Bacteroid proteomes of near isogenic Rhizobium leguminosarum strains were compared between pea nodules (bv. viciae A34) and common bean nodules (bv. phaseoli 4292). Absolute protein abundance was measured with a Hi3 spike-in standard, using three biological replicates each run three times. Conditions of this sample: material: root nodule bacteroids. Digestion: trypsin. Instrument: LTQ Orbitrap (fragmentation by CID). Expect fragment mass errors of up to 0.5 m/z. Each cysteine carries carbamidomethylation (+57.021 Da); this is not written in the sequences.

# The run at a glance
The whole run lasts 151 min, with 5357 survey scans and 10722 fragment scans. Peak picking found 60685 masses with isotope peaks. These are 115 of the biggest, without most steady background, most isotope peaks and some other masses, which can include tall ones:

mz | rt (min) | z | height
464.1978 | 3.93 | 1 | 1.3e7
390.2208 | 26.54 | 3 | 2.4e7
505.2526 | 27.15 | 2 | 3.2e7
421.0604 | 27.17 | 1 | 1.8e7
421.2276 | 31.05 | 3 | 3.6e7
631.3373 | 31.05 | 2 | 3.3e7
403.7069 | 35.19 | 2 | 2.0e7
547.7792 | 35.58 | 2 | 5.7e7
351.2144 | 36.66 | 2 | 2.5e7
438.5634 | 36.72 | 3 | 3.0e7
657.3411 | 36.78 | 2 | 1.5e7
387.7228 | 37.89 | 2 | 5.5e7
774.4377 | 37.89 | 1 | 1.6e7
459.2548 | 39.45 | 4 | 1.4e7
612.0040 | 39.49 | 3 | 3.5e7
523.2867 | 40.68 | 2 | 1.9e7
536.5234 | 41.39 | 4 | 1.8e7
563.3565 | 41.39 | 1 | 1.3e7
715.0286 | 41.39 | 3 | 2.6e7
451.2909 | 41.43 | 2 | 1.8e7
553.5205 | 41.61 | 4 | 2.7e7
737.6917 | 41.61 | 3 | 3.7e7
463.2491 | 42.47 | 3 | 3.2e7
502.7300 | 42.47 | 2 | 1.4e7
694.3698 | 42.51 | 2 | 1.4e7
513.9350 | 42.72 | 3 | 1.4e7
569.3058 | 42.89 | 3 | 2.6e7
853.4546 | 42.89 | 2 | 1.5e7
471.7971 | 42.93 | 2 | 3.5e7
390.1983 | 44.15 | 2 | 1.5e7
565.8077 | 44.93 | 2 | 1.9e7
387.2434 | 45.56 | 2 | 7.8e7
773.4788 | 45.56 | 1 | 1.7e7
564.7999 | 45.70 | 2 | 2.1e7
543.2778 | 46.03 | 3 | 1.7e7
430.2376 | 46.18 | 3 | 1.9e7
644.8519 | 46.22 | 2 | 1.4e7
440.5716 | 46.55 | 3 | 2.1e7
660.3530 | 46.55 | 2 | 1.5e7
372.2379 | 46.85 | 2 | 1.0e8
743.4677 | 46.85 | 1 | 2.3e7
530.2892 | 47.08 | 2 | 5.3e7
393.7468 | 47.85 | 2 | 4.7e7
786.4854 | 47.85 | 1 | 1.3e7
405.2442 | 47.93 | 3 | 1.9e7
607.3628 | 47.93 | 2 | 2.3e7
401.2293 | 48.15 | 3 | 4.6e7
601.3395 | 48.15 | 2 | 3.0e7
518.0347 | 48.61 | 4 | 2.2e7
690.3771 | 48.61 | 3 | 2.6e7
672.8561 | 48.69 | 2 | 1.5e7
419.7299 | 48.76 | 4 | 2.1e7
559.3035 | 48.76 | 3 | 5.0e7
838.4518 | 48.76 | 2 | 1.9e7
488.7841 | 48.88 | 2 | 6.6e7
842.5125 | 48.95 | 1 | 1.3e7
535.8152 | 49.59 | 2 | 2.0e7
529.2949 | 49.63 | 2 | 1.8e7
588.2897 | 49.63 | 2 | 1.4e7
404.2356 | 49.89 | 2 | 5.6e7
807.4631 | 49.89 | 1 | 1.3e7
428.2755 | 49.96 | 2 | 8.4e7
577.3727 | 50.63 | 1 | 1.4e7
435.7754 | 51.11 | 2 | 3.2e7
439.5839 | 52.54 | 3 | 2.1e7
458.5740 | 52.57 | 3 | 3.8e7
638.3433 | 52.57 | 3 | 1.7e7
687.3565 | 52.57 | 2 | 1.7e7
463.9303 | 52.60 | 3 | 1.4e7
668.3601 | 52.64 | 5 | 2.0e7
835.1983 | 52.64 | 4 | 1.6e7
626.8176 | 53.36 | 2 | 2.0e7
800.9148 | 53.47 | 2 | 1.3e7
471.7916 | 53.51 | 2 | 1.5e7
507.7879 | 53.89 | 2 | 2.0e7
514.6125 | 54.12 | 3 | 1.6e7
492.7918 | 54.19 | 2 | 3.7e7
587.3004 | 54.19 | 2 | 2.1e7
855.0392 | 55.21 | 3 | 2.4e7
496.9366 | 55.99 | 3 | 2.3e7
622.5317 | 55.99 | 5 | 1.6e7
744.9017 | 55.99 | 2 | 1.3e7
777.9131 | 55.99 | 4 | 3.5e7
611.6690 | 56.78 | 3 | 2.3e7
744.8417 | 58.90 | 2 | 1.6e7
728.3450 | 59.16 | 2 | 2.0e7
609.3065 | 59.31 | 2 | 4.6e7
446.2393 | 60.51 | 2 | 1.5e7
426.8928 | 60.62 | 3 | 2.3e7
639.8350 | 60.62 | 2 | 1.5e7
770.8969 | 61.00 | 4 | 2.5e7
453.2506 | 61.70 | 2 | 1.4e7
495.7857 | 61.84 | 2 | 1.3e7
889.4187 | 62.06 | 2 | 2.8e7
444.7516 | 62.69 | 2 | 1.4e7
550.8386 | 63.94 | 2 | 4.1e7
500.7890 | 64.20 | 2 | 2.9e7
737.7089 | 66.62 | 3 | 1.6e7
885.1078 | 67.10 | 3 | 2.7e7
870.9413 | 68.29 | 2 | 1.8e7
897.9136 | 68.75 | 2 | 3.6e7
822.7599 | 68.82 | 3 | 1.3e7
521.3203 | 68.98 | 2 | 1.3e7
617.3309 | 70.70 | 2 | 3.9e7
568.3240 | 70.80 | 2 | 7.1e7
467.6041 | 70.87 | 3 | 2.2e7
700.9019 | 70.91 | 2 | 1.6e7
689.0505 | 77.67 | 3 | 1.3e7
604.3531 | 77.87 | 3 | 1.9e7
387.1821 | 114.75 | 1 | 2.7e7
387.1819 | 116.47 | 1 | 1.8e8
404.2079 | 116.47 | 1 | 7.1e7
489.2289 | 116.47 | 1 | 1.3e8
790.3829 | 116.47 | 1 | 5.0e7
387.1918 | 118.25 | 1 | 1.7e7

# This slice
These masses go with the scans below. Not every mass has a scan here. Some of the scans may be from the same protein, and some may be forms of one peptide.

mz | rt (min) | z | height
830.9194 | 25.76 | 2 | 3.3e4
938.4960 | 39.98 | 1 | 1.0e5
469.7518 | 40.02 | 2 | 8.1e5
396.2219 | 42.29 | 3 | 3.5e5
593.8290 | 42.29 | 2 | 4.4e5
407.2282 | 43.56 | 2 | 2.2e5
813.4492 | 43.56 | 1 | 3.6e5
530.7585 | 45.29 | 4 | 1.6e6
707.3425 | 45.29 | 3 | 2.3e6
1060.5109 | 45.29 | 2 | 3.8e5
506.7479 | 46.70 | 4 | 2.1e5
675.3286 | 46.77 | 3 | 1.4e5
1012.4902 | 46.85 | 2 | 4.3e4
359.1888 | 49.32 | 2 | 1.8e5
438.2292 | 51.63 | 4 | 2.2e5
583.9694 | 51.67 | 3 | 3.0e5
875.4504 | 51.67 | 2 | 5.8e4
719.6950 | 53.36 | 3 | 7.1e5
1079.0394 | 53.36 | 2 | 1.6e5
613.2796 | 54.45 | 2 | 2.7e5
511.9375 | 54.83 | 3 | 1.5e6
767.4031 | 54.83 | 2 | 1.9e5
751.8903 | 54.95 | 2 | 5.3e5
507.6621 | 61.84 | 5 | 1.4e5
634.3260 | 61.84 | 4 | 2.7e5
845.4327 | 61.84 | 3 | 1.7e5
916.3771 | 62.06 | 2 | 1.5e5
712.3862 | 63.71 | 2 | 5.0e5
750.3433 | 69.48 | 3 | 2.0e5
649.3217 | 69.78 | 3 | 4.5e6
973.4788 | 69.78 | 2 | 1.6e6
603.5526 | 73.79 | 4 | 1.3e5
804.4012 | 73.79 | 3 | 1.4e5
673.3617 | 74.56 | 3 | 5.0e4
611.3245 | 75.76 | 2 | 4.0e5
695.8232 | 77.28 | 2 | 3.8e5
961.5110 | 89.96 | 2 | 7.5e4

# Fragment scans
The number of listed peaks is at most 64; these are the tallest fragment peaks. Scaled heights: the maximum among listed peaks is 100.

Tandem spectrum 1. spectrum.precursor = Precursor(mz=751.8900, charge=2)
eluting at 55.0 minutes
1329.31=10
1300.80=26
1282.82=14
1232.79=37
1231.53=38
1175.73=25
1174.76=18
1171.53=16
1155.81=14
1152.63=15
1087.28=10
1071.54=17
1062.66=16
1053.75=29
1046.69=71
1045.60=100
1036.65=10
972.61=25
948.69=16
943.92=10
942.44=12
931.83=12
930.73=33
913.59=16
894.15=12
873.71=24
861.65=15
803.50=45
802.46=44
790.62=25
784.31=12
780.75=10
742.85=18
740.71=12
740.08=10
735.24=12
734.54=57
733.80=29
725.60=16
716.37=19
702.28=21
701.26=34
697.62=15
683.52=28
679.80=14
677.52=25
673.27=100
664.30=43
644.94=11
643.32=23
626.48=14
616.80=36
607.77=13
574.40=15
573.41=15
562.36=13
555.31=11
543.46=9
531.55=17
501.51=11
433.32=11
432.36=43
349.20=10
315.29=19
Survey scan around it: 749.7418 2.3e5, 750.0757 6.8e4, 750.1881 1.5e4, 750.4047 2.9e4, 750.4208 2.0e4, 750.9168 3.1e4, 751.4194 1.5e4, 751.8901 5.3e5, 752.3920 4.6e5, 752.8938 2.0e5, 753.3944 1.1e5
Putative peptide: SALGEN[Deamidated]GAGTLVVEGK
Est. probability: 99%
Source protein: Phosphatase PAP2 family protein (ELH90_20560, A0A7M3DYT3)
Fragment ions:
| m/z | ion |
|---|---|
| 315.29 | y3-H2O |
| 432.36 | y4 |
| 433.32 | y4 isotope |
| 531.55 | y5 |
| 555.31 | b6-H2O |
| 573.41 | b6 |
| 616.80 | y13++ |
| 626.48 | y6-H2O |
| 673.27 | y14++ |
| 683.52 | b8-H2O |
| 701.26 | b8 |
| 702.28 | b8 isotope |
| 742.85 | precursor-H2O++ |
| 802.46 | y8 |
| 873.71 | y9 |
| 913.59 | y10-NH3 |
| 930.73 | y10 |
| 931.83 | y10 isotope |
| 972.61 | b11 |
| 1045.60 | y11 |
| 1046.69 | y11 isotope |
| 1071.54 | b12 |
| 1152.63 | b13-H2O |
| 1174.76 | y12 |
| 1231.53 | y13 |

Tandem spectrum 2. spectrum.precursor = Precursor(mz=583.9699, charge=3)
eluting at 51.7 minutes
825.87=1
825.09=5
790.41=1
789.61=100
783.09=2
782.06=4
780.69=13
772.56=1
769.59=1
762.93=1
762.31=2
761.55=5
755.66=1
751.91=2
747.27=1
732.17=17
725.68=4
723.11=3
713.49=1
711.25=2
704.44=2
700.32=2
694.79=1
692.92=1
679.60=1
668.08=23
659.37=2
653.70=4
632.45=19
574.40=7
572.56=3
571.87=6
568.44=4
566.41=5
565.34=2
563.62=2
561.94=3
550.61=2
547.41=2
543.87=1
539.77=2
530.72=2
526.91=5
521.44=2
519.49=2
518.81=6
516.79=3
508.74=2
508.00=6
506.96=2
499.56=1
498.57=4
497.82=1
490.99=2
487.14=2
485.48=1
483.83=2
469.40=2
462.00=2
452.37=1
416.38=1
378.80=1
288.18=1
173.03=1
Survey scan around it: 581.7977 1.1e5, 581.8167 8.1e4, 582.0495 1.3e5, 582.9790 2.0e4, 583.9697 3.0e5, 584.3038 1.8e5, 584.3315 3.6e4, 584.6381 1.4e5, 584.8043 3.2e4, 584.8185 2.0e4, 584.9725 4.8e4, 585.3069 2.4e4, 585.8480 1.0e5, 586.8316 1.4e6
Putative peptide: TADQAVAAYLDDRRGK
Est. probability: 90%
Source protein: Phosphatase PAP2 family protein (ELH90_20560, A0A7M3DYT3)
Fragment ions:
| m/z | ion |
|---|---|
| 547.41 | y9++ |
| 632.45 | y11++ |
| 668.08 | y12++ |
| 732.17 | y13++ |
| 780.69 | y14-H2O++ |
| 789.61 | y14++ |
| 825.09 | y15++ |

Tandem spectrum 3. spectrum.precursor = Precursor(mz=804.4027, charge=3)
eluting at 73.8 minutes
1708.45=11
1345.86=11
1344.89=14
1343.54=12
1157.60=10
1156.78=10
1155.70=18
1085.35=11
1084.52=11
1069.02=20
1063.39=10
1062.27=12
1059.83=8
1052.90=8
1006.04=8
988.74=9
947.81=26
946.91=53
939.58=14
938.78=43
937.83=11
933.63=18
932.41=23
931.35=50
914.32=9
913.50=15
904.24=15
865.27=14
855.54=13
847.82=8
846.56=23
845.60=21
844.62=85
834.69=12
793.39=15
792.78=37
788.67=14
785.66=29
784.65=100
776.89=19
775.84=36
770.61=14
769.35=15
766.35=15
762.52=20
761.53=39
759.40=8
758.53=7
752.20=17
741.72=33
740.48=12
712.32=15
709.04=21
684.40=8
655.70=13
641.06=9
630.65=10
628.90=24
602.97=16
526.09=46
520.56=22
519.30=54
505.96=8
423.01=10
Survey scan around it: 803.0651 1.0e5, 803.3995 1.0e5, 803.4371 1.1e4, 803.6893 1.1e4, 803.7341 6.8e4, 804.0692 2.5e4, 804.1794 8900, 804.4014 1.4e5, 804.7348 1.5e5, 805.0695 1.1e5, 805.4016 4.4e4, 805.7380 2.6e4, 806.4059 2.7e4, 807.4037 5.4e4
Putative peptide: ASELGEDRILAGMHSPLDVMGGR
Est. probability: 90%
Source protein: Phosphatase PAP2 family protein (ELH90_20560, A0A7M3DYT3)
Fragment ions:
| m/z | ion |
|---|---|
| 423.01 | y8++ |
| 519.30 | y5 |
| 628.90 | y12++ |
| 684.40 | b7-H2O |
| 709.04 | y20+++ |
| 784.65 | b15++ |
| 844.62 | y8 |
| 845.60 | y8 isotope |
| 846.56 | y16-H2O++ |
| 855.54 | y16++ |
| 904.24 | y17-H2O++ |
| 931.35 | y9 |
| 932.41 | y9 isotope |
| 946.91 | b18++ |
| 1006.04 | y19++ |
| 1062.27 | b20++ |
| 1084.52 | b10 |
| 1155.70 | b11 |
| 1156.78 | b11 isotope |

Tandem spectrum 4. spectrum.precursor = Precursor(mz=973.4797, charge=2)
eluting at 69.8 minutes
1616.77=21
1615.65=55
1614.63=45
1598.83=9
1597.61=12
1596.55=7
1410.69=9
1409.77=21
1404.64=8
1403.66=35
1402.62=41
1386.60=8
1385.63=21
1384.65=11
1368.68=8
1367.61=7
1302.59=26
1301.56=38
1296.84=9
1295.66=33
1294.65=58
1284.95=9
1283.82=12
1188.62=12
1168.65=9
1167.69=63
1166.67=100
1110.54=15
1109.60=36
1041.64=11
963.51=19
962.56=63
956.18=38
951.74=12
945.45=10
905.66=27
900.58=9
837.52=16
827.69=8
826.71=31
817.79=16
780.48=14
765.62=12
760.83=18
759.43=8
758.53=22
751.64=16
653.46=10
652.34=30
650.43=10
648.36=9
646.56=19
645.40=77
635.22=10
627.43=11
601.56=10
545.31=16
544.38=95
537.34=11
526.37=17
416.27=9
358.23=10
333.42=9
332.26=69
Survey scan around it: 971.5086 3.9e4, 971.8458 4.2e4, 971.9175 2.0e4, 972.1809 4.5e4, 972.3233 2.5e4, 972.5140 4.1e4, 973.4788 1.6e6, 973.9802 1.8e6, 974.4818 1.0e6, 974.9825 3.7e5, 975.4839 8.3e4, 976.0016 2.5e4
Putative peptide: FFNQDKGFGFITPDGGAK
Est. probability: 99%
Source protein: Cold-shock protein (A4A59_013270, A0ACD5EYX4)
Fragment ions:
| m/z | ion |
|---|---|
| 332.26 | y4 |
| 526.37 | y6-H2O |
| 537.34 | b4 |
| 544.38 | y6 |
| 545.31 | y6 isotope |
| 627.43 | y7-H2O |
| 635.22 | b5-NH3 |
| 645.40 | y7 |
| 646.56 | y7 isotope |
| 652.34 | b5 |
| 653.46 | b5 isotope |
| 758.53 | y8 |
| 759.43 | y8 isotope |
| 780.48 | b6 |
| 826.71 | y16++ |
| 837.52 | b7 |
| 905.66 | y9 |
| 962.56 | y10 |
| 963.51 | y10 isotope |
| 1041.64 | b9 |
| 1109.60 | y11 |
| 1110.54 | y11 isotope |
| 1166.67 | y12 |
| 1167.69 | y12 isotope |
| 1188.62 | b10 |
| 1294.65 | y13 |
| 1295.66 | y13 isotope |
| 1301.56 | b11 |
| 1302.59 | b11 isotope |
| 1384.65 | b12-H2O |
| 1385.63 | b12-NH3 |
| 1386.60 | b12-NH3 isotope |
| 1402.62 | b12 |
| 1403.66 | b12 isotope |
| 1409.77 | y14 |
| 1410.69 | y14 isotope |

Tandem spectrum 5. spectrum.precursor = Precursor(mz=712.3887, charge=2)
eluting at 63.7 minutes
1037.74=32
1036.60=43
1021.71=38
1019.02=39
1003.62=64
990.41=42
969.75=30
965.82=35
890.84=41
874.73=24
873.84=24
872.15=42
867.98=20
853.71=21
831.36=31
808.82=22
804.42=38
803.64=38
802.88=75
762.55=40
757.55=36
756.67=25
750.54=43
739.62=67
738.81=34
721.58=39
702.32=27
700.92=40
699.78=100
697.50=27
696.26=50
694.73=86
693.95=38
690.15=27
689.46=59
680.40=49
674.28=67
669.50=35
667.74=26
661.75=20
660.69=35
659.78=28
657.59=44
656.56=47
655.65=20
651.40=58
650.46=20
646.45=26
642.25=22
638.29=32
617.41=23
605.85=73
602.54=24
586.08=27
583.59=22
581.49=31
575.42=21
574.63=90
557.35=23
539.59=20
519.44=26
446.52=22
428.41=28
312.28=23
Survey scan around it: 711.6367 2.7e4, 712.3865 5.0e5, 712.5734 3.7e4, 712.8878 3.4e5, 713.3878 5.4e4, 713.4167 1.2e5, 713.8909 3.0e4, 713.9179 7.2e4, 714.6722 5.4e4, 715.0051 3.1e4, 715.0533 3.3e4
Putative peptide: MLGTATVVYNLNK
Est. probability: 90%
Source protein: Phosphatase PAP2 family protein (ELH90_20560, A0A7M3DYT3)
Fragment ions:
| m/z | ion |
|---|---|
| 557.35 | b6-H2O |
| 651.40 | y5 |
| 674.28 | b7 |
| 750.54 | y6 |
| 1021.71 | y9 |

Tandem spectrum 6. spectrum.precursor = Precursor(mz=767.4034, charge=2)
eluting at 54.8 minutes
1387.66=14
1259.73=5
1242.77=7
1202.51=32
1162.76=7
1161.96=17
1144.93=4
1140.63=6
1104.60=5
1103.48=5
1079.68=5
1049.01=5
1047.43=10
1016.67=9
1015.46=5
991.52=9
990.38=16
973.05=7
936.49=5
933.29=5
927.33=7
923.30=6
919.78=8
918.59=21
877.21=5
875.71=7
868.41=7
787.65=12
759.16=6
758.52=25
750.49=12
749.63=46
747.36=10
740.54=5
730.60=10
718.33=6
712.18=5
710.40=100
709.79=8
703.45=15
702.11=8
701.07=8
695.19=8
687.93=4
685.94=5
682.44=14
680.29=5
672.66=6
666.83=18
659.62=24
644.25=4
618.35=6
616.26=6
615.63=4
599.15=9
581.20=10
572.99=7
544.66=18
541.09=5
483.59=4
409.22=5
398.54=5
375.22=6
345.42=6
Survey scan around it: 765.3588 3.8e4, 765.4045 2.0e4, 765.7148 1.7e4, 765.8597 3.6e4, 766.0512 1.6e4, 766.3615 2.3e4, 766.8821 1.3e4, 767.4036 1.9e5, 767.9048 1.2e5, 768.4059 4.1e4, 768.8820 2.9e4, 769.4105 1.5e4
Putative peptide: DSGINEMKDLVGKK
Est. probability: 99%
Source protein: Amino acid ABC transporter (A4U53_26090, A0A179BNH6)
Fragment ions:
| m/z | ion |
|---|---|
| 544.66 | y5 |
| 599.15 | b6-NH3 |
| 616.26 | b6 |
| 659.62 | y6 |
| 666.83 | y12++ |
| 747.36 | b7 |
| 758.52 | precursor-H2O++ |
| 787.65 | y7 |
| 918.59 | y8 |
| 919.78 | y8 isotope |
| 990.38 | b9 |
| 991.52 | b9 isotope |
| 1047.43 | y9 |
| 1103.48 | b10 |
| 1161.96 | y10 |
| 1162.76 | y10 isotope |
| 1202.51 | b11 |
| 1259.73 | b12 |
| 1387.66 | b13 |

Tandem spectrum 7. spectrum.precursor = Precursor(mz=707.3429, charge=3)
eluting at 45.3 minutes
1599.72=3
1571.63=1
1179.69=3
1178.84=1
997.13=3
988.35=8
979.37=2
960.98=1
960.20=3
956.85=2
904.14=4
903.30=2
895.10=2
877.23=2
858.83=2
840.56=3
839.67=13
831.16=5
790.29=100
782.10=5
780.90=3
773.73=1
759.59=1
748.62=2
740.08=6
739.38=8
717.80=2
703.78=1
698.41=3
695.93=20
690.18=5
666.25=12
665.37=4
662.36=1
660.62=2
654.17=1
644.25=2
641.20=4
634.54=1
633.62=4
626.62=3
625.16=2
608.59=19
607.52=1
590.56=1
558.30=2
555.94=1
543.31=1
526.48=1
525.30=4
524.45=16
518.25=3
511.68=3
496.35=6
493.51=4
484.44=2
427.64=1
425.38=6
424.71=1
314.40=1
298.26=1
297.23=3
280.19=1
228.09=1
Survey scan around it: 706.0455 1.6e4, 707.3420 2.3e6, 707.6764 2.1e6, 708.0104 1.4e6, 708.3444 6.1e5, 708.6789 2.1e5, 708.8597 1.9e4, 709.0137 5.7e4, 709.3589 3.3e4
Putative peptide: EGQQVTFDTEPDRMGKGPK
Est. probability: 90%
Source protein: Cold-shock protein (A4A59_013270, A0ACD5EYX4)
Fragment ions:
| m/z | ion |
|---|---|
| 297.23 | b3-H2O |
| 484.44 | y9-H2O++ |
| 524.45 | b5-H2O |
| 608.59 | y11++ |
| 625.16 | b6-H2O |
| 665.37 | b12-H2O++ |
| 666.25 | y12++ |
| 739.38 | y13++ |
| 780.90 | y14-H2O++ |
| 790.29 | b7 or y14++ |
| 839.67 | y15++ |
| 903.30 | y16++ |
| 988.35 | b9-H2O |

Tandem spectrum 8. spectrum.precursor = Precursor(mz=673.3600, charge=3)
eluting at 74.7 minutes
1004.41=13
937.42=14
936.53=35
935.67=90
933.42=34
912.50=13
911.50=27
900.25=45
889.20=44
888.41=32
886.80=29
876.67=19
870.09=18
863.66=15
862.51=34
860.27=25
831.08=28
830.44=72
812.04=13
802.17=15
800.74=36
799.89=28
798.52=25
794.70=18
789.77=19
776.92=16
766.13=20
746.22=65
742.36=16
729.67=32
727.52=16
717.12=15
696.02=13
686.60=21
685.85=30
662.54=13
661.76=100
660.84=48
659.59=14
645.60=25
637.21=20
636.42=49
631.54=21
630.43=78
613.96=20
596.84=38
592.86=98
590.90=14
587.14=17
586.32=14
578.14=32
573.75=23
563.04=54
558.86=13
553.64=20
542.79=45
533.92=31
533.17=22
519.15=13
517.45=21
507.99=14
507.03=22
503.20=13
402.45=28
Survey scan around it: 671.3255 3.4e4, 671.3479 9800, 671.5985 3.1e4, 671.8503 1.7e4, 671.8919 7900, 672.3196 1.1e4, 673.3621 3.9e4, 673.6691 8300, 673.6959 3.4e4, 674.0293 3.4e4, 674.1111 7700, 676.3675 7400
Putative peptide: ELGPMGIHVAHFVIDGAVR
Est. probability: 95%
Source protein: SDR family NAD(P)-dependent oxidoreductase (ELH90_01175, A0A7M3DP19)
Fragment ions:
| m/z | ion |
|---|---|
| 503.20 | b10++ |
| 517.45 | y5 |
| 542.79 | y10++ |
| 630.43 | y6 |
| 631.54 | y6 isotope |
| 645.60 | b12++ |
| 660.84 | y12++ |
| 729.67 | y7 |
| 746.22 | y14++ |
| 860.27 | y16++ |
| 876.67 | y8 |
| 888.41 | y17++ |

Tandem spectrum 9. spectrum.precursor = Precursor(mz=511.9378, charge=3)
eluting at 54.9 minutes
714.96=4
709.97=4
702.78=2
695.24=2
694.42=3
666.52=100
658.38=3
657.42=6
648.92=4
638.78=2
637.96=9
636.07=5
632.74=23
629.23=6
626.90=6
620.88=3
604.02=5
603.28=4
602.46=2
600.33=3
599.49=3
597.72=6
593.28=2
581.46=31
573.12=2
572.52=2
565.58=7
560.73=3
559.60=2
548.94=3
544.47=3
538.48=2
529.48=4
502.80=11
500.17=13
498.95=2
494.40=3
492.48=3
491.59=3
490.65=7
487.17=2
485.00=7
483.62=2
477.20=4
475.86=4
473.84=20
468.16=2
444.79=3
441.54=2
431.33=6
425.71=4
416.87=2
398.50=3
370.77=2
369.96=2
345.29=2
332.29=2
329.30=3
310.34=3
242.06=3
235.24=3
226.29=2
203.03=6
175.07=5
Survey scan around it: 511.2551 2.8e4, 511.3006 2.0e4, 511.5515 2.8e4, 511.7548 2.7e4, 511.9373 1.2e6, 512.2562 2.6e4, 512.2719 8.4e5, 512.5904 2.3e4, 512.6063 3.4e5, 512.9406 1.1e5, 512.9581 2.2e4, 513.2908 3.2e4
Putative peptide: DSGINEMKDLVGKK
Est. probability: 99%
Source protein: Amino acid ABC transporter (A4U53_26090, A0A179BNH6)
Fragment ions:
| m/z | ion |
|---|---|
| 203.03 | b2 |
| 332.29 | y3 |
| 431.33 | y4 |
| 473.84 | y13+++ |
| 487.17 | b5 |
| 544.47 | y5 |
| 581.46 | y10++ |
| 637.96 | y11++ |
| 666.52 | y12++ |

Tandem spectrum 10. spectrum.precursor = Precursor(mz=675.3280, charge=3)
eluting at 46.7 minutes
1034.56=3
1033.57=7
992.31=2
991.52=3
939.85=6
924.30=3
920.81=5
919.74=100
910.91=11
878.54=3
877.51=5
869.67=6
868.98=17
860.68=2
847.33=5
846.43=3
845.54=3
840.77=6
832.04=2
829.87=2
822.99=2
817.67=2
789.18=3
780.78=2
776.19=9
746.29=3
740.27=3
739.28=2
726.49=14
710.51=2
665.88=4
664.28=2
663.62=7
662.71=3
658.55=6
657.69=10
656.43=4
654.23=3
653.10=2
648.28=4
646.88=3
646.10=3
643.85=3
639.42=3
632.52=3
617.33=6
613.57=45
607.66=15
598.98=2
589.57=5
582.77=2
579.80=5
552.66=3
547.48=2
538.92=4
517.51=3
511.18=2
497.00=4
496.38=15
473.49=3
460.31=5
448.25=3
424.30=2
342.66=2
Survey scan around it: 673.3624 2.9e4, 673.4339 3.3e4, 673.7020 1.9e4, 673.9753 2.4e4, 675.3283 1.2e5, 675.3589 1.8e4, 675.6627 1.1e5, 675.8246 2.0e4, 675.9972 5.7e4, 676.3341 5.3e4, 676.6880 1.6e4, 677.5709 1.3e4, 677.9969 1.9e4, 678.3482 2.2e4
Putative peptide: SVTGEVHHADSGYHVIGMK
Est. probability: 99%
Source protein: Enoyl-[acyl-carrier-protein] reductase [NADH] (fabI, A0A444HUD9)
Fragment ions:
| m/z | ion |
|---|---|
| 448.25 | y4 |
| 496.38 | y9++ |
| 607.66 | y17-H2O+++ or y17-NH3+++ |
| 613.57 | y17+++ |
| 657.69 | y12++ |
| 726.49 | y13++ |
| 776.19 | y14++ |
| 868.98 | y16++ |
| 910.91 | y17-NH3++ or y17-H2O++ |
| 919.74 | y17++ |
| 991.52 | y9 |

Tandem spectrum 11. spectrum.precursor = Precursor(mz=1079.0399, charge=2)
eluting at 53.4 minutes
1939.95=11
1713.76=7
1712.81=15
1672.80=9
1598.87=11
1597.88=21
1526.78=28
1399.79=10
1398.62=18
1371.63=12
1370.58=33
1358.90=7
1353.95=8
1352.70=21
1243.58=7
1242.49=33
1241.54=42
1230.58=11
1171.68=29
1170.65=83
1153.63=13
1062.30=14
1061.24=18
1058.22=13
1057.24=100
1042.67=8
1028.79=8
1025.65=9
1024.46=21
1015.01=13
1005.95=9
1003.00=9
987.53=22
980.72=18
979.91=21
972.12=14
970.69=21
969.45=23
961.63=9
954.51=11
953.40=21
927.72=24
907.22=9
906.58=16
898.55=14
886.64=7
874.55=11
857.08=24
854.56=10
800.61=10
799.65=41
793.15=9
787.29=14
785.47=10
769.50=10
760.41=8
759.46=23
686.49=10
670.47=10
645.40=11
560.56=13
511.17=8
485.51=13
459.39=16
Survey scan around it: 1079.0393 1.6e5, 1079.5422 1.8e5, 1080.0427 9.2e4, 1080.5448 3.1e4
Putative peptide: TPFVDAGVEAPAKDNCPAVAK
Est. probability: 99%
Source protein: Phosphatase PAP2 family protein (ELH90_20560, A0A7M3DYT3)
Fragment ions:
| m/z | ion |
|---|---|
| 485.51 | y5 |
| 645.40 | y6 |
| 670.47 | b7-H2O |
| 759.46 | y7 or a8 |
| 769.50 | b8-H2O |
| 787.29 | b8 |
| 799.65 | y16++ |
| 857.08 | y17++ |
| 874.55 | y8 |
| 898.55 | b9-H2O |
| 906.58 | y18++ |
| 969.45 | b10-H2O |
| 979.91 | y19++ |
| 987.53 | b10 |
| 1005.95 | b20++ |
| 1028.79 | y20++ |
| 1153.63 | y11-NH3 |
| 1170.65 | y11 |
| 1171.68 | y11 isotope |
| 1241.54 | y12 |
| 1242.49 | y12 isotope |
| 1352.70 | y13-H2O |
| 1370.58 | y13 |
| 1371.63 | y13 isotope |
| 1398.62 | b14 |
| 1399.79 | b14 isotope |
| 1526.78 | y15 |
| 1597.88 | y16 |
| 1598.87 | y16 isotope |
| 1672.80 | b16 |
| 1712.81 | y17 |
| 1713.76 | y17 isotope |
| 1939.95 | b19 |

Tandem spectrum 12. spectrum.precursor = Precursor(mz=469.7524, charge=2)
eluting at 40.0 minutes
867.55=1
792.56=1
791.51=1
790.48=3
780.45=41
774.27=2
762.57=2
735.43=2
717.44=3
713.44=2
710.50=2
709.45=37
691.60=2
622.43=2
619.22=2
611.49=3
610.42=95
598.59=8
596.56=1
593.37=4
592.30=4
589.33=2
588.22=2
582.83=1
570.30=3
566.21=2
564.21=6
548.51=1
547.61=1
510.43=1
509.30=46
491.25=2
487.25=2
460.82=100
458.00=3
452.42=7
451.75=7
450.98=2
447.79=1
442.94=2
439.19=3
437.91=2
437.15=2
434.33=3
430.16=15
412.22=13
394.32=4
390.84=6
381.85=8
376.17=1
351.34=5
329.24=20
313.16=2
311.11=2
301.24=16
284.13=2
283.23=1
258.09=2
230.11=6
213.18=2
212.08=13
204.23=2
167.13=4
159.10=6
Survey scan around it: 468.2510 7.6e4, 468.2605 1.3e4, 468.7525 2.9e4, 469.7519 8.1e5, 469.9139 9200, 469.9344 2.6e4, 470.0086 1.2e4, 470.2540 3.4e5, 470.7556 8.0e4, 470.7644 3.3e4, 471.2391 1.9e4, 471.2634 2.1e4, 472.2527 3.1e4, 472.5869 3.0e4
Putative peptide: ASAVTGTFGK
Est. probability: 99%
Source protein: Phosphatase PAP2 family protein (ELH90_20560, A0A7M3DYT3)
Fragment ions:
| m/z | ion |
|---|---|
| 159.10 | b2 |
| 212.08 | b3-H2O |
| 230.11 | b3 |
| 301.24 | a4 |
| 311.11 | b4-H2O |
| 329.24 | b4 |
| 351.34 | y3 |
| 381.85 | y8-H2O++ |
| 390.84 | y8++ |
| 412.22 | b5-H2O |
| 430.16 | b5 |
| 452.42 | y4 |
| 460.82 | precursor-H2O++ |
| 509.30 | y5 |
| 510.43 | y5 isotope |
| 570.30 | b7-H2O |
| 592.30 | y6-H2O |
| 610.42 | y6 |
| 611.49 | y6 isotope |
| 709.45 | y7 |
| 710.50 | y7 isotope |
| 717.44 | b8-H2O |
| 780.45 | y8 |

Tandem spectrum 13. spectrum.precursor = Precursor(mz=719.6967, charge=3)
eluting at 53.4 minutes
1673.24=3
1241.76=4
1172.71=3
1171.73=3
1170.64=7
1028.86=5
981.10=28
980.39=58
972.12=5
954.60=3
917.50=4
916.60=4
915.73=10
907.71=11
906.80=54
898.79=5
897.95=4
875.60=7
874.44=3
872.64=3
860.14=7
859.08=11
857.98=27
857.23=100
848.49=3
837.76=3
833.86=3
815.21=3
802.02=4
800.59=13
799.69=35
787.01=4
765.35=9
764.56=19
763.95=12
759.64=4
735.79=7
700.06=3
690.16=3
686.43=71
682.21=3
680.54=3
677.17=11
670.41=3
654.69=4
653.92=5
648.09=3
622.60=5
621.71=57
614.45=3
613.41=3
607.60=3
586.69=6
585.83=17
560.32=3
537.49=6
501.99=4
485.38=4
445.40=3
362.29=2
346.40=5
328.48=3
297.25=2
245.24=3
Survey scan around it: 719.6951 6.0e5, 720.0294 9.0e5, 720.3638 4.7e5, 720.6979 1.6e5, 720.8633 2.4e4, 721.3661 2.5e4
The same neutral mass as scan 11, at another charge and at about the same time. Recurring here: scan 11's y8, y11, y12, y16++, y17++, y18++ and y19++.
Putative peptide: TPFVDAGVEAPAKDNCPAVAK
Est. probability: 99%
Source protein: Phosphatase PAP2 family protein (ELH90_20560, A0A7M3DYT3)
Fragment ions:
| m/z | ion |
|---|---|
| 445.40 | b4 |
| 501.99 | y9++ |
| 537.49 | y10++ |
| 560.32 | b5 |
| 585.83 | y11++ |
| 621.71 | y12++ |
| 670.41 | b7-H2O |
| 677.17 | y13-H2O++ or y13-NH3++ |
| 700.06 | b14++ |
| 763.95 | y15++ |
| 799.69 | y16++ |
| 857.23 | y17++ |
| 874.44 | y8 |
| 906.80 | y18++ |
| 980.39 | y19++ |
| 1170.64 | y11 |
| 1171.73 | y11 isotope |
| 1241.76 | y12 |

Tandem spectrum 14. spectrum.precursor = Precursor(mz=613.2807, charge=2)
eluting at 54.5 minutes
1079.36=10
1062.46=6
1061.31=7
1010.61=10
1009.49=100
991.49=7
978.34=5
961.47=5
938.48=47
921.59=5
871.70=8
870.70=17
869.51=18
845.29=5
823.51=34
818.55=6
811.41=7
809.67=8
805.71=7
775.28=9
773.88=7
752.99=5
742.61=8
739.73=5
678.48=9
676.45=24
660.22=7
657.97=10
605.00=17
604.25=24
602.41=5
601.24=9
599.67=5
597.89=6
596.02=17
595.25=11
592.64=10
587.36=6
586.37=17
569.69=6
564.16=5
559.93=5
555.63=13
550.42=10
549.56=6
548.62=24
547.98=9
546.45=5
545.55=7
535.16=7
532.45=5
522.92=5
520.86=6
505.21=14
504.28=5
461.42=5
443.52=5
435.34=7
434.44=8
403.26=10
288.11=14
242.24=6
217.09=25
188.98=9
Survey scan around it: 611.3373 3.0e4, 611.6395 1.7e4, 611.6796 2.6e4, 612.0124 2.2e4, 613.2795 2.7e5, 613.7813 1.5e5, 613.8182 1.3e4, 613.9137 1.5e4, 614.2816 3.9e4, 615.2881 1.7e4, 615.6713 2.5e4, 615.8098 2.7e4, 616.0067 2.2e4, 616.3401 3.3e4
Putative peptide: SEADFQNWTK
Est. probability: 99%
Source protein: Antibiotic biosynthesis monooxygenase (A4U53_24430, A0A179BR67)
Fragment ions:
| m/z | ion |
|---|---|
| 188.98 | a2 |
| 217.09 | b2 |
| 288.11 | b3 |
| 403.26 | b4 |
| 434.44 | y3 |
| 505.21 | y8++ |
| 550.42 | b5 |
| 604.25 | precursor-H2O++ |
| 660.22 | b6-H2O |
| 676.45 | y5 |
| 678.48 | b6 |
| 775.28 | b7-NH3 |
| 823.51 | y6 |
| 921.59 | y7-NH3 |
| 938.48 | y7 |
| 961.47 | b8-NH3 |
| 978.34 | b8 |
| 991.49 | y8-H2O |
| 1009.49 | y8 |
| 1010.61 | y8 isotope |
| 1079.36 | b9 |

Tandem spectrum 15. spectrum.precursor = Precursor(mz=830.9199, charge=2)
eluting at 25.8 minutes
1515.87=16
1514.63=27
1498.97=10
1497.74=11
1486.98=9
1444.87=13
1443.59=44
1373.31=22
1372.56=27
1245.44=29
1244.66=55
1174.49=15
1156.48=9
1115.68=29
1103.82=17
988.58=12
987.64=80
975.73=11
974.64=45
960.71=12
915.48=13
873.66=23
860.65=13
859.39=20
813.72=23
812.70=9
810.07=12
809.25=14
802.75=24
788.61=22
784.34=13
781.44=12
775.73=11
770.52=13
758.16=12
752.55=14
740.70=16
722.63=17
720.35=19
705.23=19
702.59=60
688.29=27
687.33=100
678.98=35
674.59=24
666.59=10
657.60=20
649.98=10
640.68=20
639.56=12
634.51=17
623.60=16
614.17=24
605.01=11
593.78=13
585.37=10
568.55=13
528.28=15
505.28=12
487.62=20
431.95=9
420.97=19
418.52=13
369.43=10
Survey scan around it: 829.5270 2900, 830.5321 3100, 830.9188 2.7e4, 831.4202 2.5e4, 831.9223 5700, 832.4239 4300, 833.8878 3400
Putative peptide: SAATRAETAQQEQAAK
Est. probability: 99%
Source protein: Putative membrane protein YqiK (GGI64_002914, A0A7Z0IYJ2)
Fragment ions:
| m/z | ion |
|---|---|
| 674.59 | y6 |
| 687.33 | b7 |
| 688.29 | b7 isotope |
| 770.52 | b8-H2O |
| 788.61 | b8 |
| 802.75 | y7 |
| 859.39 | b9 |
| 873.66 | y8 |
| 974.64 | y9 |
| 975.73 | y9 isotope |
| 987.64 | b10 |
| 988.58 | b10 isotope |
| 1103.82 | y10 |
| 1115.68 | b11 |
| 1244.66 | b12 |
| 1443.59 | b14 |
| 1497.74 | b15-NH3 |

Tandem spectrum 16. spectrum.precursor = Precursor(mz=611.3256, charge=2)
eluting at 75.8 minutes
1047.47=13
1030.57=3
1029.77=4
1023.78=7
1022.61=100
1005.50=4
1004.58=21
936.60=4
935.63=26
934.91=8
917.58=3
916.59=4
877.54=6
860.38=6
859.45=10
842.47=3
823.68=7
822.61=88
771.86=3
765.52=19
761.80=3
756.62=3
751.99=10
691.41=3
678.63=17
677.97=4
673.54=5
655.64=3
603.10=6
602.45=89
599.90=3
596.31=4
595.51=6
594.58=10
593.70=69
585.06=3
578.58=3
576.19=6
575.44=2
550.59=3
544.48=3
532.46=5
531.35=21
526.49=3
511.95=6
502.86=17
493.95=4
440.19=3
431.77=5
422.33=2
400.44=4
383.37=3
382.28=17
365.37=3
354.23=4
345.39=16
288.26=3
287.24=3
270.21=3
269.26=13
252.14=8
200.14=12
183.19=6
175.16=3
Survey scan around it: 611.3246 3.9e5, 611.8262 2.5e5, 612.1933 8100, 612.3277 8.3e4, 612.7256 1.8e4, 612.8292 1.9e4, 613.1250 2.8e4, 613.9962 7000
Putative peptide: AQSLGSFWGIR
Est. probability: 99%
Source protein: GNAT family N-acetyltransferase (CUJ84_Chr002045, A0A2K9Z2E4)
Fragment ions:
| m/z | ion |
|---|---|
| 175.16 | y1 |
| 183.19 | b2-NH3 |
| 200.14 | b2 |
| 269.26 | b3-H2O |
| 287.24 | b3 |
| 288.26 | y2 |
| 345.39 | y3 |
| 382.28 | b4-H2O |
| 400.44 | b4 |
| 502.86 | y9-H2O++ |
| 526.49 | b6-H2O |
| 531.35 | y4 |
| 532.46 | y4 isotope |
| 544.48 | b6 |
| 602.45 | precursor-H2O++ |
| 673.54 | b7-H2O |
| 678.63 | y5 |
| 691.41 | b7 |
| 765.52 | y6 |
| 822.61 | y7 |
| 823.68 | y7 isotope |
| 859.45 | b8-H2O |
| 877.54 | b8 |
| 916.59 | b9-H2O |
| 935.63 | y8 |
| 936.60 | y8 isotope |
| 1004.58 | y9-H2O |
| 1005.50 | y9-H2O isotope |
| 1022.61 | y9 |
| 1023.78 | y9 isotope |
| 1029.77 | b10-H2O |
| 1047.47 | b10 |

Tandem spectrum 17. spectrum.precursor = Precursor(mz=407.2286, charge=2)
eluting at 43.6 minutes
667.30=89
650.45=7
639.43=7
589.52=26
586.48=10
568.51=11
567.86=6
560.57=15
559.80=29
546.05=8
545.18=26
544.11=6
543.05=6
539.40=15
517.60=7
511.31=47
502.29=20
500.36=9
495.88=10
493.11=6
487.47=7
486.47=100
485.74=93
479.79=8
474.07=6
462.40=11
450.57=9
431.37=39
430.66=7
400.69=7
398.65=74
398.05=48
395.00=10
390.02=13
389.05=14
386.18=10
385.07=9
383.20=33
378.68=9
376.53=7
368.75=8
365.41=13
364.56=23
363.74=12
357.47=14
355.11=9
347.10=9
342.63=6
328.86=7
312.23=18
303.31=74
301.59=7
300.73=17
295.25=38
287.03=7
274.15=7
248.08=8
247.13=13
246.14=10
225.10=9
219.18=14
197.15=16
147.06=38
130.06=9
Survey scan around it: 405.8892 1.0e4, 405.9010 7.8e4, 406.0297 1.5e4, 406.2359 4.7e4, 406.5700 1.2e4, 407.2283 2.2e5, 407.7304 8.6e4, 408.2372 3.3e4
Putative peptide: [Gln->pyro-Glu]-QLSAQGVK
Est. probability: 99%
Source protein: SDR family NAD(P)-dependent oxidoreductase (ELH90_01175, A0A7M3DP19)
Fragment ions:
| m/z | ion |
|---|---|
| 147.06 | y1 |
| 197.15 | a2 |
| 225.10 | b2 |
| 246.14 | y2 |
| 295.25 | y6++ or b3-NH3 |
| 303.31 | y3 |
| 312.23 | b3 |
| 383.20 | b4 |
| 398.65 | precursor-H2O++ |
| 431.37 | y4 |
| 502.29 | y5 |
| 511.31 | b5 |
| 568.51 | b6 |
| 589.52 | y6 |
| 639.43 | a7 |
| 650.45 | b7-NH3 |
| 667.30 | b7 |

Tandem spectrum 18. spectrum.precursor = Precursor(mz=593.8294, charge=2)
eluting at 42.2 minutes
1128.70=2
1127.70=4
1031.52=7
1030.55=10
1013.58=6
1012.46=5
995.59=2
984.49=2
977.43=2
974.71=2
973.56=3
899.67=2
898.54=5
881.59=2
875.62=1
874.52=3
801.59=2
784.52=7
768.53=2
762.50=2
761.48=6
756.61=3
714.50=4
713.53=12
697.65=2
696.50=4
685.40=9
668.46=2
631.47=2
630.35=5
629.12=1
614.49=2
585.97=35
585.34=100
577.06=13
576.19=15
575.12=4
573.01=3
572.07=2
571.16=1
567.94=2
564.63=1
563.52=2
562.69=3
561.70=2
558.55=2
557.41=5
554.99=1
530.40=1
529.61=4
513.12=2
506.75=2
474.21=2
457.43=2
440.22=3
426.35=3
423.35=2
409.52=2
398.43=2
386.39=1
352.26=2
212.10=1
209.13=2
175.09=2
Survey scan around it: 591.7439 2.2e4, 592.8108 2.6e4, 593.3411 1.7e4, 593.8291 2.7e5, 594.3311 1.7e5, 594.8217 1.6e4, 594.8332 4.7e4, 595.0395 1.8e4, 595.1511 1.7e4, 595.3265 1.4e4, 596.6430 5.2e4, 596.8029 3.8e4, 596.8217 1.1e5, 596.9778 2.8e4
Putative peptide: RGVIMGVANNR
Est. probability: 99%
Source protein: Enoyl-[acyl-carrier-protein] reductase [NADH] (fabI, A0A444HUD9)
Fragment ions:
| m/z | ion |
|---|---|
| 398.43 | a4 |
| 426.35 | b4 |
| 557.41 | b5 |
| 558.55 | b5 isotope |
| 614.49 | b6 |
| 630.35 | y6 |
| 631.47 | y6 isotope |
| 685.40 | a7 |
| 696.50 | b7-NH3 |
| 697.65 | b7-NH3 isotope |
| 713.53 | b7 |
| 714.50 | b7 isotope |
| 756.61 | a8 |
| 761.48 | y7 |
| 762.50 | y7 isotope |
| 784.52 | b8 |
| 874.52 | y8 |
| 875.62 | y8 isotope |
| 898.54 | b9 |
| 899.67 | b9 isotope |
| 973.56 | y9 |
| 974.71 | y9 isotope |
| 995.59 | b10-NH3 |
| 1013.58 | y10-NH3 |
| 1030.55 | y10 |
| 1031.52 | y10 isotope |

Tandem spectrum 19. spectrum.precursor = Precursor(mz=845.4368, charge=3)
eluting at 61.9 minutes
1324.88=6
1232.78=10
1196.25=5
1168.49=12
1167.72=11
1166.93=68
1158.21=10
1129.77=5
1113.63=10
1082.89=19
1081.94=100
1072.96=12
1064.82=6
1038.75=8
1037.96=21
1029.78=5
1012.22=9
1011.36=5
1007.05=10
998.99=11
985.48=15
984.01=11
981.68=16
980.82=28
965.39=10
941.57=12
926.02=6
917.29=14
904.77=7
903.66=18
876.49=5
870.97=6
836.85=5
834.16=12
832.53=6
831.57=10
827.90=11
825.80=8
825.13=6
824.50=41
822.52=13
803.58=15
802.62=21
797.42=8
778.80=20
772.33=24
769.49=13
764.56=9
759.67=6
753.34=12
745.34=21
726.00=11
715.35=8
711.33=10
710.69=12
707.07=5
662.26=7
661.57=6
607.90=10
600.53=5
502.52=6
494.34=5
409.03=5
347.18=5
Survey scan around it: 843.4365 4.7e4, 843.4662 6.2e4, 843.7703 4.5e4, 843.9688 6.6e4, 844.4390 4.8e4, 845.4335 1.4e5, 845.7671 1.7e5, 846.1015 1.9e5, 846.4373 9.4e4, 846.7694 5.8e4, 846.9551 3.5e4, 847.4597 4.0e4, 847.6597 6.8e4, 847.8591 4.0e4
Putative peptide: AMGLSDQDIVALSGGHTIGAAHKER
Est. probability: 90%
Source protein: L-ascorbate peroxidase, cytosolic (APX1, P48534, Pisum sativum)
Fragment ions:
| m/z | ion |
|---|---|
| 502.52 | y15+++ |
| 607.90 | b12++ |
| 711.33 | y6 |
| 753.34 | y15++ or y22-H2O+++ |
| 802.62 | y16++ |
| 903.66 | b19-H2O++ |
| 980.82 | y19++ |
| 1037.96 | y20++ |
| 1081.94 | y21++ |
| 1166.93 | y23++ |

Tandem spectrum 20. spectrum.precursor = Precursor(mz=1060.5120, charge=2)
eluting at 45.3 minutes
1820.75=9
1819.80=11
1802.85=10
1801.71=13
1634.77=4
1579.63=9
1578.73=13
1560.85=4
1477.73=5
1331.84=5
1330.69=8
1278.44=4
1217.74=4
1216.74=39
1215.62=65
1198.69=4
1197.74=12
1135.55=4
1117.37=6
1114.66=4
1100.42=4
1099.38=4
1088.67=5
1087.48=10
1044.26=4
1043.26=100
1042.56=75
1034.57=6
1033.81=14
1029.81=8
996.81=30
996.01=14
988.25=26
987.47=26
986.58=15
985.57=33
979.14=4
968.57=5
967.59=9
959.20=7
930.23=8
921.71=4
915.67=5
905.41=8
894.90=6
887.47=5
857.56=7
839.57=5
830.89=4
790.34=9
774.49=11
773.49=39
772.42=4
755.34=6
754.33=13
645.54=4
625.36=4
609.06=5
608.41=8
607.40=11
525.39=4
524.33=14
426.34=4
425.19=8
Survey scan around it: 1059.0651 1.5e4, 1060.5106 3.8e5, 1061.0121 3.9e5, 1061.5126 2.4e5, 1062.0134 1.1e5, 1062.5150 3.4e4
Putative peptide: EGQQVTFDTEPDRMGKGPK
Est. probability: 99%
Source protein: Cold-shock protein (A4A59_013270, A0ACD5EYX4)
Fragment ions:
| m/z | ion |
|---|---|
| 425.19 | b4-H2O |
| 524.33 | b5-H2O |
| 525.39 | b5-H2O isotope |
| 625.36 | b6-H2O |
| 772.42 | b7-H2O |
| 773.49 | y7 |
| 774.49 | y7 isotope |
| 790.34 | b7 |
| 839.57 | y15++ |
| 887.47 | b8-H2O |
| 905.41 | b8 |
| 967.59 | y17++ or y9-H2O |
| 985.57 | y9 |
| 986.58 | y9 isotope |
| 996.01 | y18++ |
| 1114.66 | y10 |
| 1117.37 | b10-H2O |
| 1135.55 | b10 |
| 1215.62 | y11 |
| 1216.74 | y11 isotope |
| 1330.69 | y12 |
| 1331.84 | y12 isotope |
| 1477.73 | y13 |
| 1560.85 | y14-H2O |
| 1578.73 | y14 |
| 1579.63 | y14 isotope |
| 1634.77 | b14 |
| 1801.71 | b16-H2O |
| 1802.85 | b16-H2O isotope |
| 1819.80 | b16 |
| 1820.75 | b16 isotope |

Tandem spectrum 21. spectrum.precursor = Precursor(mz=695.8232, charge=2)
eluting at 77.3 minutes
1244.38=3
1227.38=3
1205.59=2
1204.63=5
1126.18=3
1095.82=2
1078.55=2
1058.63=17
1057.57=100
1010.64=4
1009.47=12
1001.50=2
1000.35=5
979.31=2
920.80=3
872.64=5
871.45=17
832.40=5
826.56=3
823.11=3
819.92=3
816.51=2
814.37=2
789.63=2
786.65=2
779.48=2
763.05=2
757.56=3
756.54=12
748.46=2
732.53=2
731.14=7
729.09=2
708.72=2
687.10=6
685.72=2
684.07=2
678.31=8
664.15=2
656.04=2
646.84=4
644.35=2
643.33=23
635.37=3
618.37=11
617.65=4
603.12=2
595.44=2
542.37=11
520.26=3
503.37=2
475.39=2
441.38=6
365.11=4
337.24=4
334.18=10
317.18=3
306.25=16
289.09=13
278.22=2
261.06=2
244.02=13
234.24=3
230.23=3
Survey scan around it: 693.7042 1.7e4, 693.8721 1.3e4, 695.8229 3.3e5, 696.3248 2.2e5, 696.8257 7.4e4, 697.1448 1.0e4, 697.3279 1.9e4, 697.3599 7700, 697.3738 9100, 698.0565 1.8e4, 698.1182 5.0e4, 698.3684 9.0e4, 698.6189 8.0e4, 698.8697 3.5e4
Putative peptide: WFGEDITTYMK
Est. probability: 99%
Source protein: Amino acid ABC transporter (A4U53_26090, A0A179BNH6)
Fragment ions:
| m/z | ion |
|---|---|
| 278.22 | y2 |
| 306.25 | a2 |
| 317.18 | b2-NH3 |
| 334.18 | b2 |
| 441.38 | y3 |
| 520.26 | b4 |
| 542.37 | y4 |
| 635.37 | b5 |
| 643.33 | y5 |
| 644.35 | y5 isotope |
| 748.46 | b6 |
| 756.54 | y6 |
| 757.56 | y6 isotope |
| 871.45 | y7 |
| 872.64 | y7 isotope |
| 1057.57 | y9 |
| 1058.63 | y9 isotope |
| 1204.63 | y10 |
| 1205.59 | y10 isotope |

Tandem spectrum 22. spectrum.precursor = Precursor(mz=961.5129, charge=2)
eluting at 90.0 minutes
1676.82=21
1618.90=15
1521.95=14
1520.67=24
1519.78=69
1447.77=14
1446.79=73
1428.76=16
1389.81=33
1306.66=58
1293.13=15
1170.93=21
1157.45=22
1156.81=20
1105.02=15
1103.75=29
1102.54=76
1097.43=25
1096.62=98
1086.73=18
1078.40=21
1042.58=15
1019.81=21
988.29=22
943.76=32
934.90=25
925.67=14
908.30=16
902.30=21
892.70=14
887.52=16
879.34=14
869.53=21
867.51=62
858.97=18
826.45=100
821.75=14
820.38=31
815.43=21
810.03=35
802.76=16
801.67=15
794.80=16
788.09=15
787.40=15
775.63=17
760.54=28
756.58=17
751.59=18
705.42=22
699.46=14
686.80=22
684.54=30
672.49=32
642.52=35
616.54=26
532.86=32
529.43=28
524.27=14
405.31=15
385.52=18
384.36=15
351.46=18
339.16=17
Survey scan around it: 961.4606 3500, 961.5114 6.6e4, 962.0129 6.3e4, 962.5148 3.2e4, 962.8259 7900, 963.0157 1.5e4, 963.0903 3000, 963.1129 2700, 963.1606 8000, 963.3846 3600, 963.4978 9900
Putative peptide: AIYKGPPVFEGFNVVDGI
Est. probability: 99%
Source protein: Antibiotic biosynthesis monooxygenase (A4U53_24430, A0A179BR67)
Fragment ions:
| m/z | ion |
|---|---|
| 616.54 | y6 |
| 699.46 | a7 |
| 760.54 | b14++ |
| 788.09 | y15++ |
| 810.03 | b15++ |
| 820.38 | y8 |
| 826.45 | b8 |
| 867.51 | b16++ |
| 869.53 | y16++ |
| 1078.40 | y10-H2O |
| 1096.62 | y10 |
| 1097.43 | y10 isotope |
| 1102.54 | b10 |
| 1306.66 | b12 |
| 1389.81 | y13 |
| 1428.76 | y14-H2O |
| 1446.79 | y14 |
| 1447.77 | y14 isotope |
| 1519.78 | b14 |
| 1520.67 | b14 isotope |
| 1618.90 | b15 |

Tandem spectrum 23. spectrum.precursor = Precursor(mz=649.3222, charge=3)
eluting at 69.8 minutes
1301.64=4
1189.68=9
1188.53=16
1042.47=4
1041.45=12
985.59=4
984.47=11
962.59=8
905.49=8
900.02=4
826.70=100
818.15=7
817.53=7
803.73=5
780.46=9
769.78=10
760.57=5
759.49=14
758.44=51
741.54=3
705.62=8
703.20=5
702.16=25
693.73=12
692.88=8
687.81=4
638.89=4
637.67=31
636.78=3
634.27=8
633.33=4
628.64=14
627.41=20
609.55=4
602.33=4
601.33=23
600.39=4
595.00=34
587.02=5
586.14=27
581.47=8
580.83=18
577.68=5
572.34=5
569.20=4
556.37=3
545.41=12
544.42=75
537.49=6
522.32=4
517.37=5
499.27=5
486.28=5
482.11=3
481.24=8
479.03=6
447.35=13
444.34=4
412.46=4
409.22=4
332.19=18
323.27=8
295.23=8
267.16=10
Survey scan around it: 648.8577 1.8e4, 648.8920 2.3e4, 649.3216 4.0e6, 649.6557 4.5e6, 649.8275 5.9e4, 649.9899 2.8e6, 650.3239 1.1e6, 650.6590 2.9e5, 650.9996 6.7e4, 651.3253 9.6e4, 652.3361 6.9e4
The same neutral mass as scan 4, at another charge and at about the same time. Shared peaks include scan 4's b10, b11, y4, y6, y8, y9, y10 and y16++.
Putative peptide: FFNQDKGFGFITPDGGAK
Est. probability: 99%
Source protein: Cold-shock protein (A4A59_013270, A0ACD5EYX4)
Fragment ions:
| m/z | ion |
|---|---|
| 267.16 | a2 |
| 295.23 | b2 |
| 323.27 | y7++ |
| 332.19 | y4 |
| 409.22 | b3 |
| 444.34 | y9-H2O++ |
| 447.35 | y5 |
| 544.42 | y6 |
| 545.41 | y6 isotope |
| 586.14 | b10-H2O++ or b10-NH3++ |
| 595.00 | b10++ |
| 627.41 | y7-H2O |
| 634.27 | b5-H2O |
| 692.88 | b12-H2O++ |
| 702.16 | b12++ |
| 705.62 | y14++ |
| 758.44 | y8 |
| 759.49 | y8 isotope |
| 769.78 | y15++ |
| 780.46 | b6 |
| 826.70 | y16++ |
| 900.02 | y17++ |
| 905.49 | y9 |
| 962.59 | y10 |
| 984.47 | b8 |
| 985.59 | b8 isotope |
| 1041.45 | b9 |
| 1042.47 | b9 isotope |
| 1188.53 | b10 |
| 1189.68 | b10 isotope |
| 1301.64 | b11 |

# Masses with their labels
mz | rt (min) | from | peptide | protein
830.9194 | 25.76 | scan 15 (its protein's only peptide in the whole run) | SAATRAETAQQEQAAK | Putative membrane protein YqiK (A0A7Z0IYJ2) (rests on one peptide)
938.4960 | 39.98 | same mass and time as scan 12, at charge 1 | ASAVTGTFGK | Phosphatase PAP2 family protein (A0A7M3DYT3)
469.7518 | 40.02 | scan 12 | ASAVTGTFGK | Phosphatase PAP2 family protein (A0A7M3DYT3)
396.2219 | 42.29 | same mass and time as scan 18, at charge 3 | RGVIMGVANNR | fabI
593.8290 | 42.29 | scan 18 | RGVIMGVANNR | fabI
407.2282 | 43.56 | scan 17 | [Gln->pyro-Glu]-QLSAQGVK | SDR family NAD(P)-dependent oxidoreductase (A0A7M3DP19)
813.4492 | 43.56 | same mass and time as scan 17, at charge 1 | [Gln->pyro-Glu]-QLSAQGVK | SDR family NAD(P)-dependent oxidoreductase (A0A7M3DP19)
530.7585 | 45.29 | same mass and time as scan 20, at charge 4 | EGQQVTFDTEPDRMGKGPK | Cold-shock protein (A0ACD5EYX4)
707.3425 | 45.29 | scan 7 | EGQQVTFDTEPDRMGKGPK | Cold-shock protein (A0ACD5EYX4)
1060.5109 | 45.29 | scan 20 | EGQQVTFDTEPDRMGKGPK | Cold-shock protein (A0ACD5EYX4)
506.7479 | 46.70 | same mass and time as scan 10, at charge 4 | SVTGEVHHADSGYHVIGMK | fabI
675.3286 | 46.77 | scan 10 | SVTGEVHHADSGYHVIGMK | fabI
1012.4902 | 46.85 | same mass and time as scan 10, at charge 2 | SVTGEVHHADSGYHVIGMK | fabI
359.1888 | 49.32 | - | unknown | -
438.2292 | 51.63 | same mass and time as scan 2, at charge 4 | TADQAVAAYLDDRRGK | Phosphatase PAP2 family protein (A0A7M3DYT3)
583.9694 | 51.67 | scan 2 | TADQAVAAYLDDRRGK | Phosphatase PAP2 family protein (A0A7M3DYT3)
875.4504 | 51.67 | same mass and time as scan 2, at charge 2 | TADQAVAAYLDDRRGK | Phosphatase PAP2 family protein (A0A7M3DYT3)
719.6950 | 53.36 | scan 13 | TPFVDAGVEAPAKDNCPAVAK | Phosphatase PAP2 family protein (A0A7M3DYT3)
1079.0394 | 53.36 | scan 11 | TPFVDAGVEAPAKDNCPAVAK | Phosphatase PAP2 family protein (A0A7M3DYT3)
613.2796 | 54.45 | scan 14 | SEADFQNWTK | Antibiotic biosynthesis monooxygenase (A0A179BR67)
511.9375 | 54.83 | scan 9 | DSGINEMKDLVGKK | Amino acid ABC transporter (A0A179BNH6)
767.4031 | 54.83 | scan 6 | DSGINEMKDLVGKK | Amino acid ABC transporter (A0A179BNH6)
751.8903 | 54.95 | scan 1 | SALGEN[Deamidated]GAGTLVVEGK | Phosphatase PAP2 family protein (A0A7M3DYT3)
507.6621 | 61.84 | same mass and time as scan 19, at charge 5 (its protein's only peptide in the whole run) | AMGLSDQDIVALSGGHTIGAAHKER | APX1 (rests on one peptide)
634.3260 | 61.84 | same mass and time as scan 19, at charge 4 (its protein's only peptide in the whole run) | AMGLSDQDIVALSGGHTIGAAHKER | APX1 (rests on one peptide)
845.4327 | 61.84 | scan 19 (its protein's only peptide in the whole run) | AMGLSDQDIVALSGGHTIGAAHKER | APX1 (rests on one peptide)
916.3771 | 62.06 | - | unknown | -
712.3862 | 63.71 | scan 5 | MLGTATVVYNLNK | Phosphatase PAP2 family protein (A0A7M3DYT3)
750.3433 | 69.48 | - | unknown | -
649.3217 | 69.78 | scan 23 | FFNQDKGFGFITPDGGAK | Cold-shock protein (A0ACD5EYX4)
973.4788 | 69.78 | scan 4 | FFNQDKGFGFITPDGGAK | Cold-shock protein (A0ACD5EYX4)
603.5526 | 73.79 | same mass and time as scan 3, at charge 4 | ASELGEDRILAGMHSPLDVMGGR | Phosphatase PAP2 family protein (A0A7M3DYT3)
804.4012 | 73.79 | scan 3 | ASELGEDRILAGMHSPLDVMGGR | Phosphatase PAP2 family protein (A0A7M3DYT3)
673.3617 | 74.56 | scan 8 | ELGPMGIHVAHFVIDGAVR | SDR family NAD(P)-dependent oxidoreductase (A0A7M3DP19)
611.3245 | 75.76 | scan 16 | AQSLGSFWGIR | GNAT family N-acetyltransferase (A0A2K9Z2E4)
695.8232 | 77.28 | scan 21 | WFGEDITTYMK | Amino acid ABC transporter (A0A179BNH6)
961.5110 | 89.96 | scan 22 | AIYKGPPVFEGFNVVDGI | Antibiotic biosynthesis monooxygenase (A0A179BR67)

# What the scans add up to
- Scans 1, 2, 3, 5, 11, 12 and 13: 6 peptides of Phosphatase PAP2 family protein (ELH90_20560, A0A7M3DYT3). These scans cover residues 73-93, 129-144, 291-326, 559-574 and 602-611 of its 634 residues.
- Scans 4, 7, 20 and 23: 2 peptides of Cold-shock protein (A4A59_013270, A0ACD5EYX4). These scans cover residues 9-26 and 45-63 of its 70 residues.
- Scans 6, 9 and 21: 2 peptides of Amino acid ABC transporter (A4U53_26090, A0A179BNH6). These scans cover residues 132-145 and 264-274 of its 274 residues.
- Scans 8 and 17: 2 peptides of SDR family NAD(P)-dependent oxidoreductase (ELH90_01175, A0A7M3DP19). These scans cover residues 25-32 and 167-185 of its 233 residues.
- Scans 10 and 18: 2 peptides of Enoyl-[acyl-carrier-protein] reductase [NADH] (fabI, A0A444HUD9). These scans cover residues 12-22 and 242-260 of its 272 residues.
- Scans 14 and 22: 2 peptides of Antibiotic biosynthesis monooxygenase (A4U53_24430, A0A179BR67). These scans cover residues 62-71 and 87-104 of its 104 residues.